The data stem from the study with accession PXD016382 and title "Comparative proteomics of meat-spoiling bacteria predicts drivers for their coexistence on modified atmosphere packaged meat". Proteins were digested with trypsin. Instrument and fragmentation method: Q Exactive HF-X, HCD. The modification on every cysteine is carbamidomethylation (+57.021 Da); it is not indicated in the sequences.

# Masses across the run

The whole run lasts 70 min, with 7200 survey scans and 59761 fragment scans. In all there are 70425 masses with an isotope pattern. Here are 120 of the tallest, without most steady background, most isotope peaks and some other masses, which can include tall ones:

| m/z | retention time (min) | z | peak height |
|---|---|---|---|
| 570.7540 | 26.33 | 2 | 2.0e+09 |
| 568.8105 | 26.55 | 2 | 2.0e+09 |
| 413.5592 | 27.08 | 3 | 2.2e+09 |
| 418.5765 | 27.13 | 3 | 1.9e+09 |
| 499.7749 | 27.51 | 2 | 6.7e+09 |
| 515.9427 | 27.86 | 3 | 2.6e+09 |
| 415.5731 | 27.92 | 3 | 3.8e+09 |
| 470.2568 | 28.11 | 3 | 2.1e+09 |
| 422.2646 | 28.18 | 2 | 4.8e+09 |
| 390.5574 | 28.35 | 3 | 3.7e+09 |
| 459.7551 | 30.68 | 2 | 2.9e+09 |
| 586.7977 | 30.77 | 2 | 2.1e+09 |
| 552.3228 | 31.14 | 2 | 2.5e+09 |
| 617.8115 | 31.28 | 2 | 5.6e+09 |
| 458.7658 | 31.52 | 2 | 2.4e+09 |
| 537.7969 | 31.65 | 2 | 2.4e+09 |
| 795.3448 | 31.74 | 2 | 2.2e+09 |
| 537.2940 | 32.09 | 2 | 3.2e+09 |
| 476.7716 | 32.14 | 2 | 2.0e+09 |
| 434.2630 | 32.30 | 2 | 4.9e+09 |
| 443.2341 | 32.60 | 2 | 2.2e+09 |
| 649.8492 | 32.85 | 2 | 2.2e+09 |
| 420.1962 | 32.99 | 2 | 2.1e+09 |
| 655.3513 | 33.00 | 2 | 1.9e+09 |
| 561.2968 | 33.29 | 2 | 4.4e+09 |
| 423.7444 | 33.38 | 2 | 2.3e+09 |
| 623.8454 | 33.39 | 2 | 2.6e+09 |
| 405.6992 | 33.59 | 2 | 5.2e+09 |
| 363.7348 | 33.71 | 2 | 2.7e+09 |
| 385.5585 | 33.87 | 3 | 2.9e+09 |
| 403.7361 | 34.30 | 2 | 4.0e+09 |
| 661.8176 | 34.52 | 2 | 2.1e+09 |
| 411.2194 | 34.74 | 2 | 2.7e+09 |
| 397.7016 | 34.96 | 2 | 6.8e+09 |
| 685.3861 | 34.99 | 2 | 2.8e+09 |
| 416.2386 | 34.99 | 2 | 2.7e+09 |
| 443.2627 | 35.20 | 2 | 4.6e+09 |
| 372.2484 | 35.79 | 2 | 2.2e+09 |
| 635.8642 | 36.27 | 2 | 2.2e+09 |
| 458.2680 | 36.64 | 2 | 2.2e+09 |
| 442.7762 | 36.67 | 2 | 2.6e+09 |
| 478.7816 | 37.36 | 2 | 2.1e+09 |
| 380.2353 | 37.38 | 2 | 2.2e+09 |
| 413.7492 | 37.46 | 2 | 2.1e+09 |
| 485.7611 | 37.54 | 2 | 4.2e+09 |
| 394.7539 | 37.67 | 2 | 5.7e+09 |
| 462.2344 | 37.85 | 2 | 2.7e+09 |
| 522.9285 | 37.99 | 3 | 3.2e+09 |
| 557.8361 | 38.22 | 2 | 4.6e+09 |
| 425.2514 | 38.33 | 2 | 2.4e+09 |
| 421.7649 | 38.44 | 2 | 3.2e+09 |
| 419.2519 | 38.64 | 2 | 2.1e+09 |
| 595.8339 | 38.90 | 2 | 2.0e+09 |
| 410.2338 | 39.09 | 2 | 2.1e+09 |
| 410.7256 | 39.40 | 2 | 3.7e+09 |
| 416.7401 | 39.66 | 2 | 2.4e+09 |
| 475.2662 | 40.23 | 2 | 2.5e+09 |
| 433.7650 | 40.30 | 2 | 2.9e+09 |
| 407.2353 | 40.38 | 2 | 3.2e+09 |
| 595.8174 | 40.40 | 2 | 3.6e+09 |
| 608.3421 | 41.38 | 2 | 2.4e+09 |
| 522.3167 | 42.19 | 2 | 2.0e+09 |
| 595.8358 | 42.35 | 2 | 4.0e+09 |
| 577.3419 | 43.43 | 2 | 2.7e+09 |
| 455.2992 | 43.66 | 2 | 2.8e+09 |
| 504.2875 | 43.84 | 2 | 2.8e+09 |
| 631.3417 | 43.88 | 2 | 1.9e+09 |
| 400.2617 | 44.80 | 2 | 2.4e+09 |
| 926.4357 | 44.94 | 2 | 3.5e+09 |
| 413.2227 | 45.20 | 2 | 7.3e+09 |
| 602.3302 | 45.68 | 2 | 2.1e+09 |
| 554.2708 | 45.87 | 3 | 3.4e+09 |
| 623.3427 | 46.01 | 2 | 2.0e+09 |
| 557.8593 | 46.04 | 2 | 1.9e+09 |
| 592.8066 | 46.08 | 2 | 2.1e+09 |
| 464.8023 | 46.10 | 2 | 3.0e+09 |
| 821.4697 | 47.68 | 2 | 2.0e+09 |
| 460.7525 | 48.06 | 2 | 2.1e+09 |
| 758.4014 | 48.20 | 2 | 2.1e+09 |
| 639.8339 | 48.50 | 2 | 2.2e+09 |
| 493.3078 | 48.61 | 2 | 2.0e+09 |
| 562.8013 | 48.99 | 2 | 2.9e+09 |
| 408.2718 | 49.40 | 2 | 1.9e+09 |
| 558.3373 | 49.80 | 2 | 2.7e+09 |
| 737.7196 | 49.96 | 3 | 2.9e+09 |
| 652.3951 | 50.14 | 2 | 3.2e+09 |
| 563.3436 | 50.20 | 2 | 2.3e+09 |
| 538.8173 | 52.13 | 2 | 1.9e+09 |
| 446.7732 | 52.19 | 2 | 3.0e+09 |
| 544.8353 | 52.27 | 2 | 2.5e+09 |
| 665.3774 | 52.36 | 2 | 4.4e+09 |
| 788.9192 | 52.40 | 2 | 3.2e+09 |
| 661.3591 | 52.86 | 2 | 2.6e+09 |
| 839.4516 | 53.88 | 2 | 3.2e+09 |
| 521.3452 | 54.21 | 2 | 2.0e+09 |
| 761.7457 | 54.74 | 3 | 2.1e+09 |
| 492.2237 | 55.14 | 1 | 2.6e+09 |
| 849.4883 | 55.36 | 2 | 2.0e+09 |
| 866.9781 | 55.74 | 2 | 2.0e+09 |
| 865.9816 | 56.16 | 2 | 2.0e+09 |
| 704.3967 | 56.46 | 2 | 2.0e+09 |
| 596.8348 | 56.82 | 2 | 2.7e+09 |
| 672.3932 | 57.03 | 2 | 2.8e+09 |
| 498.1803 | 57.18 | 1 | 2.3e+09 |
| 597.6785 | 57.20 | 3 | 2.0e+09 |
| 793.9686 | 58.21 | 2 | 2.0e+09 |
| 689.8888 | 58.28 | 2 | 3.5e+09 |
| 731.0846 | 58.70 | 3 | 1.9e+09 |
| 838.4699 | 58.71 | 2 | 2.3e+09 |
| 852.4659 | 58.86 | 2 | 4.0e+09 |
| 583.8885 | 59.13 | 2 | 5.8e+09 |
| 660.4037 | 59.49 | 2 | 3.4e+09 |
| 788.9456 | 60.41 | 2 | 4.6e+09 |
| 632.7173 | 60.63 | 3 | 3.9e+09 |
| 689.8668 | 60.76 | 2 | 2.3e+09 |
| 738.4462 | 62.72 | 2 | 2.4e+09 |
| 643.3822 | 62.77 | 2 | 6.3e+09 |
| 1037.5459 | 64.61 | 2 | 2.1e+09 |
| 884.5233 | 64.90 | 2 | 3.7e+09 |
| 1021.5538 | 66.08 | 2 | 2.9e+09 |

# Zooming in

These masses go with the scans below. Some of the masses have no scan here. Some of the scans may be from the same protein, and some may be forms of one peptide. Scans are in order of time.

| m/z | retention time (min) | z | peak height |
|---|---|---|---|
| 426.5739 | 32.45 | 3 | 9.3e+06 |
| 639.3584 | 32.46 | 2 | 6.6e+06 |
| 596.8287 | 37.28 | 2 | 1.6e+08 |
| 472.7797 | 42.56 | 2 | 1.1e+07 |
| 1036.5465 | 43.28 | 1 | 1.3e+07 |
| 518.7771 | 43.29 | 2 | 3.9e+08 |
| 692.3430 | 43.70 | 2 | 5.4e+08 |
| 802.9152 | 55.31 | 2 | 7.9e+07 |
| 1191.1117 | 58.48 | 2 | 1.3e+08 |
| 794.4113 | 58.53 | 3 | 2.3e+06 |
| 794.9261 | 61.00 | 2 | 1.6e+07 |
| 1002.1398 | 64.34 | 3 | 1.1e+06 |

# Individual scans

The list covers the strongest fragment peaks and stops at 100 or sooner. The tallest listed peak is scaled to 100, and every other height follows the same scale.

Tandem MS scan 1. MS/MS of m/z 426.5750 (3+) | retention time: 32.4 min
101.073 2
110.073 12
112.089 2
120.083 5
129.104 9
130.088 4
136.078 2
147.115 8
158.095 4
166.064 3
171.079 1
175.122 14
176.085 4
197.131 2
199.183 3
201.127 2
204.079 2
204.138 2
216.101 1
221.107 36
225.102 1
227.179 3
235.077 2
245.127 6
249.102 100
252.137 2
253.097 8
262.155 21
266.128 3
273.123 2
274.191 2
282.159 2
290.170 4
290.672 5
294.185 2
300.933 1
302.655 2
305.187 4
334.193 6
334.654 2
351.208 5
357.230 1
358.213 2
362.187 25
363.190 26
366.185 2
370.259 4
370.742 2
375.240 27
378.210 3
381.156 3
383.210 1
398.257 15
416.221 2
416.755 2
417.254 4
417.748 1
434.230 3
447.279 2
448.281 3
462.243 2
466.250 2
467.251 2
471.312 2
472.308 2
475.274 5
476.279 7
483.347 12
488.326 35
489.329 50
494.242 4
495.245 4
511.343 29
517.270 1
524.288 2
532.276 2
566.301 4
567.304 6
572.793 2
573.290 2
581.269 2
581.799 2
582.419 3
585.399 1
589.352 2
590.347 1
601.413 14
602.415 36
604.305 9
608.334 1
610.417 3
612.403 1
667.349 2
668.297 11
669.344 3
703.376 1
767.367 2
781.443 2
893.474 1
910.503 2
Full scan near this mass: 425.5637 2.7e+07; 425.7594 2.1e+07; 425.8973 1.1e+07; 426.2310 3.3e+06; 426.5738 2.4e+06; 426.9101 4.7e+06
Best candidate: RIGALVSM(ox)ETGK
Assignment confidence: fairly high, 90%
Lower-ranked matches: none
Peak identities:
- 511.343: b5
- 398.257: b4
- 483.347: a5
- 668.297: y6
- 129.104: y1-H2O
- 604.305: y6-CH4SO
- 147.115: y1
- 566.301: b11++
- 305.187: y3
- 130.088: y1-NH3
- 370.259: a4
- 582.419: a6
- 434.230: y4
- 610.417: b6
- 581.269: y5
- 204.138: y2
- 767.367: y7
- 416.221: y4-H2O
- 467.251: y9-H2O++
- 302.655: y6-CH4SO++
- 112.089: Imm-R-NH3
- 334.654: y6++
- 703.376: y7-CH4SO
- 517.270: y5-CH4SO

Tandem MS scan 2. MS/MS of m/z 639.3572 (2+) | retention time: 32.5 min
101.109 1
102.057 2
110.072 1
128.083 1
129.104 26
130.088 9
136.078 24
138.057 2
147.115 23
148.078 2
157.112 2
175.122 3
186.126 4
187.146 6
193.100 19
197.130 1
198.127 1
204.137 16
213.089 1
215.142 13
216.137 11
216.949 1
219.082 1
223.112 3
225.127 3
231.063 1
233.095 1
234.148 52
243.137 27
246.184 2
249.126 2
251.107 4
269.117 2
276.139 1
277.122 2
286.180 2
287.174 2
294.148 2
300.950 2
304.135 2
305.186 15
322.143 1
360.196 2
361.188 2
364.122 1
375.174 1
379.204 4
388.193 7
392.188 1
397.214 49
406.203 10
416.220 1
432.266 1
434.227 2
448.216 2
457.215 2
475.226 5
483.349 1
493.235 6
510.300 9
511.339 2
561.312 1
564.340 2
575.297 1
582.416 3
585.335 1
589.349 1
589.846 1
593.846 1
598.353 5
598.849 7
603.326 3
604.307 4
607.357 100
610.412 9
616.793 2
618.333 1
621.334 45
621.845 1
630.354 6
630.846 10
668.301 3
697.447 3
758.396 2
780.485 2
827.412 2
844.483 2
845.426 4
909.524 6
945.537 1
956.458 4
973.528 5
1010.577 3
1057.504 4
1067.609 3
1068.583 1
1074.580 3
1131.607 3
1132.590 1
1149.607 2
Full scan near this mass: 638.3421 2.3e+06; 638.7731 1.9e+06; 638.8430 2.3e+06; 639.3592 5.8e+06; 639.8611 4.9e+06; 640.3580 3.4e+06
The same neutral mass as scan 1, at another charge and at about the same time. The peaks in common include scan 1's b5, b6, y1, y2, y3, y4 and y6.
Best candidate: RIGALVSM(ox)ETGK
Assignment confidence: high, 99%
Lower-ranked matches: none
Peak identities:
- 607.357: p-CH4SO++
- 129.104: y1-H2O
- 147.115: y1
- 204.137: y2
- 305.186: y3
- 630.846: p-NH3++
- 610.412: b6
- 130.088: y1-NH3
- 630.354: p-H2O++
- 909.524: b9-CH4SO
- 973.528: b9
- 186.126: y2-H2O
- 604.307: y6-CH4SO
- 1074.580: b10
- 1131.607: b11
- 697.447: b7
- 1010.577: b10-CH4SO
- 582.416: a6
- 668.301: y6
- 844.483: b8
- 511.339: b5
- 102.057: Imm-E
- 434.227: y4
- 780.485: b8-CH4SO
- 287.174: y3-H2O
- 101.109: Imm-K
- 416.220: y4-H2O
- 483.349: a5
- 945.537: a9

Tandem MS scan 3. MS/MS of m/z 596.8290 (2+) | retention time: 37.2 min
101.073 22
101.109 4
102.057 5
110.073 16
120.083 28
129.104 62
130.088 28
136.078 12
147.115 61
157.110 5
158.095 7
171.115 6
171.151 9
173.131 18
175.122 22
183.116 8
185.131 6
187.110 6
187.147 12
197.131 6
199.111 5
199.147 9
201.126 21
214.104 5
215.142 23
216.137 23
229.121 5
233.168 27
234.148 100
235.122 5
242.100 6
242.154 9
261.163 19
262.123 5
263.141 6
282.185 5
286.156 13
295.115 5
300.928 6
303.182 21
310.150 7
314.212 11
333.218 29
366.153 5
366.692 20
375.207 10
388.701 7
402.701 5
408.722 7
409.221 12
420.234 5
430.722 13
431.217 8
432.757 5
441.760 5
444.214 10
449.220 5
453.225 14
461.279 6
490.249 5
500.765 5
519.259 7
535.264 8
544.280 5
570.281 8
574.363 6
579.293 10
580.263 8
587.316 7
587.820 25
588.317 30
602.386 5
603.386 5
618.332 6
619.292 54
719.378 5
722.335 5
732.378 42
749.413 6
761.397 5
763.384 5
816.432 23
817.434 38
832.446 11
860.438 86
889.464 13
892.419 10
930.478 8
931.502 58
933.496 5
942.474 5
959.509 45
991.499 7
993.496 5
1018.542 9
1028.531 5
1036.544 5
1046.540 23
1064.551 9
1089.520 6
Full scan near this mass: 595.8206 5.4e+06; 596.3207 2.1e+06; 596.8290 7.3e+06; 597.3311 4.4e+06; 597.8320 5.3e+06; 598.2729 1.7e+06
Best candidate: REGFELQVSK
Assignment confidence: high, 99%
Lower-ranked matches: none
Peak identities:
- 234.148: y2
- 860.438: b7
- 129.104: y1-H2O
- 147.115: y1
- 619.292: b5
- 959.509: b8
- 732.378: b6
- 588.317: p-NH3++
- 333.218: y3
- 130.088: y1-NH3
- 120.083: Imm-F
- 587.820: p-H2O++
- 216.137: y2-H2O
- 1046.540: b9
- 101.073: Imm-Q
- 366.692: b6++
- 286.156: b2
- 430.722: b7++
- 832.446: a7
- 1018.542: y9-H2O
- 242.154: internal LQ
- 310.150: b5++
- 461.279: y4
- 574.363: y5
- 187.110: internal VS
- 942.474: b8-NH3
- 102.057: Imm-E
- 1028.531: b9-H2O
- 1036.544: y9
- 490.249: b4
- 101.109: Imm-K

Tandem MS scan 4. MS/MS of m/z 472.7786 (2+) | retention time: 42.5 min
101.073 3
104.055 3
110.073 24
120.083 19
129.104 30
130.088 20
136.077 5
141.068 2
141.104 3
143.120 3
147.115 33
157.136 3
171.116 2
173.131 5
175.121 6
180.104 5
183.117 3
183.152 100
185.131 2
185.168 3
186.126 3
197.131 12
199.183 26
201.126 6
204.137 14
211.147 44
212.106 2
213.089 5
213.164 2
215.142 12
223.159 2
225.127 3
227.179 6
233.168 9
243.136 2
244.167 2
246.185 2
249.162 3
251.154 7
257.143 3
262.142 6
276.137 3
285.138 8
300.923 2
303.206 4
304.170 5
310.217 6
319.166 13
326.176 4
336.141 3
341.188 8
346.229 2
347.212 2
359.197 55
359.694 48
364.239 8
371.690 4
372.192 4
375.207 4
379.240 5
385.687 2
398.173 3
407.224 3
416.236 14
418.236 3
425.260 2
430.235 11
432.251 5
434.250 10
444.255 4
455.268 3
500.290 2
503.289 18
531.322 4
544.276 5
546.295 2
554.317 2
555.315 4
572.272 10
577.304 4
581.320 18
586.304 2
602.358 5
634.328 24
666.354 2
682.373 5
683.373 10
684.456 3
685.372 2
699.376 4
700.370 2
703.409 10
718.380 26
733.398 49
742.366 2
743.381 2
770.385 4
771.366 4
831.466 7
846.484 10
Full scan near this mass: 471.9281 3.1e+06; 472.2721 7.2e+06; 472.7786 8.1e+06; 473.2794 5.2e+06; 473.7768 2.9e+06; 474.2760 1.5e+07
Best candidate: ILHFMGVK
Assignment confidence: high, 99%
Lower-ranked matches: none
Peak identities:
- 359.694: y6++
- 147.115: y1
- 129.104: y1-H2O
- 199.183: a2
- 718.380: y6
- 110.073: Imm-H
- 130.088: y1-NH3
- 120.083: Imm-F
- 581.320: y5
- 416.236: y7++
- 434.250: y4
- 364.239: b3
- 341.188: b6-H2O++
- 831.466: y7
- 227.179: b2
- 303.206: y3
- 699.376: b6
- 104.055: Imm-M
- 336.141: internal FMG
- 246.185: y2
- 346.229: b3-H2O

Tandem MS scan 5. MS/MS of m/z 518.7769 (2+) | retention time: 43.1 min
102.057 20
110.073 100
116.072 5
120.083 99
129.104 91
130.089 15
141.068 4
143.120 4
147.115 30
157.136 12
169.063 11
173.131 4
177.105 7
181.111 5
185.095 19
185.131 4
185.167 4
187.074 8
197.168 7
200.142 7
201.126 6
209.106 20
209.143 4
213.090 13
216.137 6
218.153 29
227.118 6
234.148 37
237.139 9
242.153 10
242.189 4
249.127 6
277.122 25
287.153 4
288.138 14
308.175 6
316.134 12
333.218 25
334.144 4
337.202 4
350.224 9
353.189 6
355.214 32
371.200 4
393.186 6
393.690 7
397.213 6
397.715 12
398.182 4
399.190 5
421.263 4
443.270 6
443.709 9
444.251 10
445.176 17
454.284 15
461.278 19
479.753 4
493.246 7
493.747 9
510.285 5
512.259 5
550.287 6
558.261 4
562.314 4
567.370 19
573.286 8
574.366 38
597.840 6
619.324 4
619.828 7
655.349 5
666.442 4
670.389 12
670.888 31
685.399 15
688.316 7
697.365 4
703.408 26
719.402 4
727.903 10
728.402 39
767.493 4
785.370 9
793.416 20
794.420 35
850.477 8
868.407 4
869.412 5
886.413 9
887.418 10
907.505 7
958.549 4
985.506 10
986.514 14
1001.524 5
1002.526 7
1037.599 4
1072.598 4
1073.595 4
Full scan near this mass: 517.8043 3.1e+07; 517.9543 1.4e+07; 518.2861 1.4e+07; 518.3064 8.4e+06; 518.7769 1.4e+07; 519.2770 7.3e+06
Against scan 3, this peptide measures about 156.10 Da lighter. The peaks in common include scan 3's y1, y2, y3, y4 and y5. Moved by the same mass: that scan's b4 to 334.144 (b3 here).
Best candidate: EGFELQVSK
Assignment confidence: high, 99%
Lower-ranked matches: none
Peak identities:
- 120.083: Imm-F
- 129.104: y1-H2O
- 574.366: y5
- 234.148: y2
- 147.115: y1
- 703.408: y6
- 333.218: y3
- 102.057: a1
- 461.278: y4
- 445.176: b4-H2O
- 685.399: y6-H2O
- 130.089: y1-NH3
- 316.134: b3-H2O
- 169.063: b2-H2O
- 444.251: y4-NH3
- 850.477: y7
- 187.074: b2
- 907.505: y8
- 443.270: y4-H2O
- 353.189: internal ELQ-H2O
- 216.137: y2-H2O
- 371.200: internal ELQ
- 334.144: b3
- 558.261: b5-H2O

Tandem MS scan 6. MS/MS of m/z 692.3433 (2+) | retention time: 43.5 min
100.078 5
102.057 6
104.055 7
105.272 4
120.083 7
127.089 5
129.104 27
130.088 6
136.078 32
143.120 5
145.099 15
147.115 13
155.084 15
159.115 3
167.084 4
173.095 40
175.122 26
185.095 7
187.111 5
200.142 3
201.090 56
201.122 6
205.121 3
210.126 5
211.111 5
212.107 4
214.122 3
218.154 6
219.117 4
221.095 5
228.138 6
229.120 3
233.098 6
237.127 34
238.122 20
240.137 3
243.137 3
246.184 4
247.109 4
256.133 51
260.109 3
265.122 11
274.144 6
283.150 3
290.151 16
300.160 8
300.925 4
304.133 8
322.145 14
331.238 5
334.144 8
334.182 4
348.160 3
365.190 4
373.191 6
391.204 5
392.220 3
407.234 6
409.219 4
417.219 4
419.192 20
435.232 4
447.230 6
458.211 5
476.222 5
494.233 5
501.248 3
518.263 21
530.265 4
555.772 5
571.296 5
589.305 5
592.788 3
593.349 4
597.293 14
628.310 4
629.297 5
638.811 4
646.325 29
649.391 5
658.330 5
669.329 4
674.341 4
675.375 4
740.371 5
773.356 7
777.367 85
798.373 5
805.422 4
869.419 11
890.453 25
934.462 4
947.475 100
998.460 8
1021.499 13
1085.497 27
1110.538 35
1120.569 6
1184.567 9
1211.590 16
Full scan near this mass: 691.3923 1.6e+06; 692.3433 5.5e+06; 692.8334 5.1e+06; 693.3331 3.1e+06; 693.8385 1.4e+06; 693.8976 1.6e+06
Best candidate: ATTYGIMQVEDR
Assignment confidence: high, 99%
Lower-ranked matches: none
Peak identities:
- 947.475: y8
- 777.367: y6
- 256.133: b3-H2O
- 173.095: b2
- 1110.538: y9
- 237.127: internal TY-CO
- 136.078: Imm-Y
- 646.325: y5
- 175.122: y1
- 890.453: y7
- 518.263: y4
- 419.192: y3
- 1211.590: y10
- 290.151: y2
- 145.099: a2
- 155.084: b2-H2O
- 322.145: internal TYG
- 597.293: y10-H2O++
- 265.122: internal TY
- 304.133: internal TYG-H2O
- 104.055: Imm-M
- 102.057: Imm-E
- 228.138: internal QV
- 274.144: b3
- 589.305: b6-H2O
- 476.222: b5-H2O
- 494.233: b5
- 555.772: y9++
- 211.111: internal VE-H2O
- 221.095: internal YG
- 629.297: y5-NH3
- 334.182: internal YGI
- 628.310: y5-H2O
- 435.232: internal TYGI
- 247.109: internal TY-H2O
- 200.142: internal QV-CO
- 260.109: internal MQ
- 229.120: internal VE
Further peaks fit a co-eluting peptide: AEVSEEM(ox)FDLAK, charge 2, m/z 692.83; its peaks: y1 147.115, b2 201.090, y2 218.154, b3 300.160, y3 331.238, y6 740.371, y7 869.419, y8 998.460, y9 1085.497, y10 1184.567

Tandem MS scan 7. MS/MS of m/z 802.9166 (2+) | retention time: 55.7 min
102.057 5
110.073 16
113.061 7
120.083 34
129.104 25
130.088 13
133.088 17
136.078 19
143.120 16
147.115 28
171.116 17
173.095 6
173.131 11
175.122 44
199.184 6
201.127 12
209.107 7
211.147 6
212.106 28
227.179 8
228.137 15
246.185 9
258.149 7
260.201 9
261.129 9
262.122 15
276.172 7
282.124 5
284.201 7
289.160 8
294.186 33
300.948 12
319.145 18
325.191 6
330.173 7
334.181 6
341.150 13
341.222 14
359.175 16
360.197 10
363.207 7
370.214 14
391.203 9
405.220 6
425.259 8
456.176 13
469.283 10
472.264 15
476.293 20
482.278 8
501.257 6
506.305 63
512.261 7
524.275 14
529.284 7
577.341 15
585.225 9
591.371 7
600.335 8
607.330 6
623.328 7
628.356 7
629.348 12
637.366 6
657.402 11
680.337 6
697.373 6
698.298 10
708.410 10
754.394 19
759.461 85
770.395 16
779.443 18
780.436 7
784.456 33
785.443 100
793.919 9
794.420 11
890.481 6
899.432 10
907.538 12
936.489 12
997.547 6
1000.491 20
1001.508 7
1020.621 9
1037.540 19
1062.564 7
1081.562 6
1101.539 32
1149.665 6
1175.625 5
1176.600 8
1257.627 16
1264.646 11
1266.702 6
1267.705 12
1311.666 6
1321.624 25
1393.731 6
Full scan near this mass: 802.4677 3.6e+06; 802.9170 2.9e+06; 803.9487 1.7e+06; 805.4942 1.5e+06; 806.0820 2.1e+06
Best candidate: GLIGYTTEFM(ox)SLTR
Assignment confidence: high, 99%
Lower-ranked matches: none
Peak identities:
- 175.122: y1
- 120.083: Imm-F
- 1101.539: y9
- 1321.624: y11
- 476.293: y4
- 1000.491: y8
- 1037.540: y9-CH4SO
- 136.078: Imm-Y
- 171.116: b2
- 770.395: y6
- 143.120: a2
- 1257.627: y11-CH4SO
- 341.222: b4
- 936.489: y8-CH4SO
- 794.420: p-H2O++ M+1
- 899.432: y7
- 793.919: p-H2O++
- 276.172: y2
- 623.328: y5
- 284.201: b3
- 102.057: Imm-E

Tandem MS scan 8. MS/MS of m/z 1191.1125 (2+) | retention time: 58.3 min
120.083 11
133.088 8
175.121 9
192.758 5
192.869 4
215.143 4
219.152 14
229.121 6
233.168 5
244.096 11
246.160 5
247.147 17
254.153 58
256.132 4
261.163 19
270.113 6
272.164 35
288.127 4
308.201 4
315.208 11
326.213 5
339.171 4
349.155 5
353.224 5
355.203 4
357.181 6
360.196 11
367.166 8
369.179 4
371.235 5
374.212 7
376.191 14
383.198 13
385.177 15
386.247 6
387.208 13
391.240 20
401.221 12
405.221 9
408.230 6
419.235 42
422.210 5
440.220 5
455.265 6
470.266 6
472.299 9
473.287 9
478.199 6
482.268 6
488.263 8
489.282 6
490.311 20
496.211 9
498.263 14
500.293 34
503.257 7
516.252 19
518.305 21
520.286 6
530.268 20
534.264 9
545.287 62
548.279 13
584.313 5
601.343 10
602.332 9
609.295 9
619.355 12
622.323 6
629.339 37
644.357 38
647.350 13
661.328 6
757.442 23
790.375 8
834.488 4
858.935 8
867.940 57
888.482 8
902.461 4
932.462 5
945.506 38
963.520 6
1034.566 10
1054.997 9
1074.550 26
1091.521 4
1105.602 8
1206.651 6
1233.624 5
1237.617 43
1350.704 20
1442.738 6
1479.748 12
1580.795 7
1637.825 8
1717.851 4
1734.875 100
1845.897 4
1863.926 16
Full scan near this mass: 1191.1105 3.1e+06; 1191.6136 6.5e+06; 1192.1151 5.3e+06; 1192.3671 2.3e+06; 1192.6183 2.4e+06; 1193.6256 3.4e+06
Best candidate: GTIFVEPGTEIYEGMIVGQNAR
Assignment confidence: high, 99%
Lower-ranked matches: none
Peak identities:
- 1734.875: y16
- 545.287: y5
- 254.153: b3-H2O
- 867.940: y16++
- 1237.617: y11
- 419.235: b4
- 945.506: y9
- 644.357: y6
- 629.339: b6-H2O
- 272.164: b3
- 500.293: b5-H2O
- 1074.550: y10
- 757.442: y7
- 518.305: b5
- 490.311: a5
- 391.240: a4
- 1350.704: y12
- 261.163: internal IF
- 247.147: internal FV
- 1863.926: y17
- 385.177: internal EPGT
- 498.263: internal PGTEI
- 219.152: internal FV-CO
- 376.191: internal FVE
- 647.350: b6
- 383.198: internal VEPG
- 401.221: b4-H2O
- 1479.748: y13
- 619.355: a6
- 120.083: Imm-F
- 175.121: y1
- 1637.825: y15
- 488.263: y4
- 858.935: y16-H2O++
- 888.482: y8
- 1580.795: y14
- 229.121: internal VE
- 661.328: internal PGTEIY
- 233.168: internal IF-CO
- 932.462: y17++
- 246.160: y2
- 1845.897: y17-H2O
- 215.143: internal TI
- 256.132: internal PGT
- 1717.851: y16-NH3

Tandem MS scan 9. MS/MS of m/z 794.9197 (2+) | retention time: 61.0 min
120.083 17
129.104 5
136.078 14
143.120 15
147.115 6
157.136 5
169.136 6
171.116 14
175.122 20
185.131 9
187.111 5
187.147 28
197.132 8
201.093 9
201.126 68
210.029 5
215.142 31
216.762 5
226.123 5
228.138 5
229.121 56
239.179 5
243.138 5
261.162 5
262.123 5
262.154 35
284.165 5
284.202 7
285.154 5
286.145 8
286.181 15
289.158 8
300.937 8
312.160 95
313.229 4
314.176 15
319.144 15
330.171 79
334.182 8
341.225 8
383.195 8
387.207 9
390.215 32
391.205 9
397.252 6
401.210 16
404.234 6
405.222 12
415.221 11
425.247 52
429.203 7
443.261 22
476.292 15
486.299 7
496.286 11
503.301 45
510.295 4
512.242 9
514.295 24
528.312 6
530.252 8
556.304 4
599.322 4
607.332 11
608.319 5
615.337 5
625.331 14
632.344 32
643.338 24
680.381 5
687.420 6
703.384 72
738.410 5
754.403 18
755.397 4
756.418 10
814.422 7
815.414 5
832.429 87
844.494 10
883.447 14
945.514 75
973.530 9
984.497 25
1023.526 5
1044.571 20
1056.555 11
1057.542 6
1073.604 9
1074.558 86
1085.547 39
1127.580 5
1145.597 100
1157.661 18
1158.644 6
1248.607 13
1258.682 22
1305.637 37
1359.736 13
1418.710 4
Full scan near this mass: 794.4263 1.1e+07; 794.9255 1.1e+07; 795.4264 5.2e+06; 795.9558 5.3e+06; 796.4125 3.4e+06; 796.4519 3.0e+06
Compared with scan 7, the neutral mass is about 15.99 Da lighter. Recurring here: scan 7's b2, b3, b4, y1 and y4. Shifted by that mass: that scan's y5 to 607.332, y6 to 754.403, y7 to 883.447, y8 to 984.497, y9 to 1085.547.
Best candidate: GLIGYTTEFMSLTR
Assignment confidence: fairly high, 90%
Lower-ranked matches: none
Peak identities:
- 1085.547: y9
- 1305.637: y11
- 984.497: y8
- 175.122: y1
- 754.403: y6
- 120.083: Imm-F
- 476.292: y4
- 143.120: a2
- 883.447: y7
- 171.116: b2
- 136.078: Imm-Y
- 1248.607: y10
- 607.332: y5
- 341.225: b4
- 284.202: b3
- 313.229: a4
- 1418.710: y12

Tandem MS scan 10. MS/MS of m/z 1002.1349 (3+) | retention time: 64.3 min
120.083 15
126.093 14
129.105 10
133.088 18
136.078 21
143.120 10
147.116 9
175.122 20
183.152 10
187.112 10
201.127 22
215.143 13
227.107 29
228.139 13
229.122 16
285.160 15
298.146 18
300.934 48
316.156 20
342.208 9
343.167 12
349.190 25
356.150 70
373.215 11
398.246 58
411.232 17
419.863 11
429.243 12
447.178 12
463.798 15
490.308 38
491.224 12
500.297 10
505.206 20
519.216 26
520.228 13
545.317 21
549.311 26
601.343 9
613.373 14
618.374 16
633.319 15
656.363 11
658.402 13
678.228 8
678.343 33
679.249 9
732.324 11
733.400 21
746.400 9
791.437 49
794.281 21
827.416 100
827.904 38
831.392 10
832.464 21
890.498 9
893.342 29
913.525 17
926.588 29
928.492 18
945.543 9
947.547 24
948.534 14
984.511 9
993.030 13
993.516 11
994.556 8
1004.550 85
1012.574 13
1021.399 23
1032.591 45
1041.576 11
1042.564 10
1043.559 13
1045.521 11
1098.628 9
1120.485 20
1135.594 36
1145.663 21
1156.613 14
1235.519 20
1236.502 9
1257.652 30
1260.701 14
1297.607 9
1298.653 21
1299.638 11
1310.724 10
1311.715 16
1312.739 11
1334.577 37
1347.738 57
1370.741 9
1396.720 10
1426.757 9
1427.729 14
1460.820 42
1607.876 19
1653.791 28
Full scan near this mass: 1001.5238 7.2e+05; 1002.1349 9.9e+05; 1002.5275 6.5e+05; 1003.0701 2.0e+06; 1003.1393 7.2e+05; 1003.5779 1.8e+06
Best candidate: CEPYEDVQVDVP(ox)EEYMGGVIESLSSR at M+1
Assignment confidence: fairly high, 90%
Lower-ranked matches: CEPYEDVQVDVPEEYM(ox)GGVIESLSSR at M+1 (very low, 10%)
Positional isomers that this scan does not fully resolve.
Peak identities, assuming the first:
- 1004.550: y10
- 791.437: y7
- 1334.577: b11
- 1135.594: y11
- 678.343: y6
- 893.342: b7
- 519.216: internal EPYE
- 549.311: y5
- 349.190: y3
- 947.547: y9
- 1021.399: b8
- 136.078: Imm-Y
- 794.281: b6
- 1298.653: y12
- 1120.485: b9
- 175.122: y1
- 1235.519: b10
- 1427.729: y13
- 343.167: internal DVQ
- 429.243: internal VIES
- 890.498: y8
- 679.249: b5
- 342.208: internal VIE

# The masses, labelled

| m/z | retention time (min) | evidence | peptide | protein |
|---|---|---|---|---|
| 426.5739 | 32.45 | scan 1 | RIGALVSM(ox)ETGK | typA |
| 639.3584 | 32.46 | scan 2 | RIGALVSM(ox)ETGK | typA |
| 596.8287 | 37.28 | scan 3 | REGFELQVSK | typA |
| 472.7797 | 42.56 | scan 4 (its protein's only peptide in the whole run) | ILHFMGVK | LrgB family protein (A0A1D2LGW7) (rests on one peptide) |
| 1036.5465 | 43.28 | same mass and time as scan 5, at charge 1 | EGFELQVSK | typA |
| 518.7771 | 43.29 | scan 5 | EGFELQVSK | typA |
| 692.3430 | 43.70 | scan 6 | ATTYGIMQVEDR | typA |
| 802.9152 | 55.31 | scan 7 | GLIGYTTEFM(ox)SLTR | typA |
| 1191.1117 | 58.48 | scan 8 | GTIFVEPGTEIYEGMIVGQNAR | typA |
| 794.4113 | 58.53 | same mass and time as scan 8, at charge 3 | GTIFVEPGTEIYEGMIVGQNAR | typA |
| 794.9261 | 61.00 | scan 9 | GLIGYTTEFMSLTR | typA |
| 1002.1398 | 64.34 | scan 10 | CEPYEDVQVDVP(ox)EEYMGGVIESLSSR at M+1 (site uncertain) | typA |

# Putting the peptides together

- Scans 1, 2, 3, 5, 6, 7, 8, 9 and 10: 7 peptides of Large ribosomal subunit assembly factor BipA (typA, A0A1D2L7H3). These scans cover residues 379-388, 401-426, 451-464 and 488-533 of its 609 residues.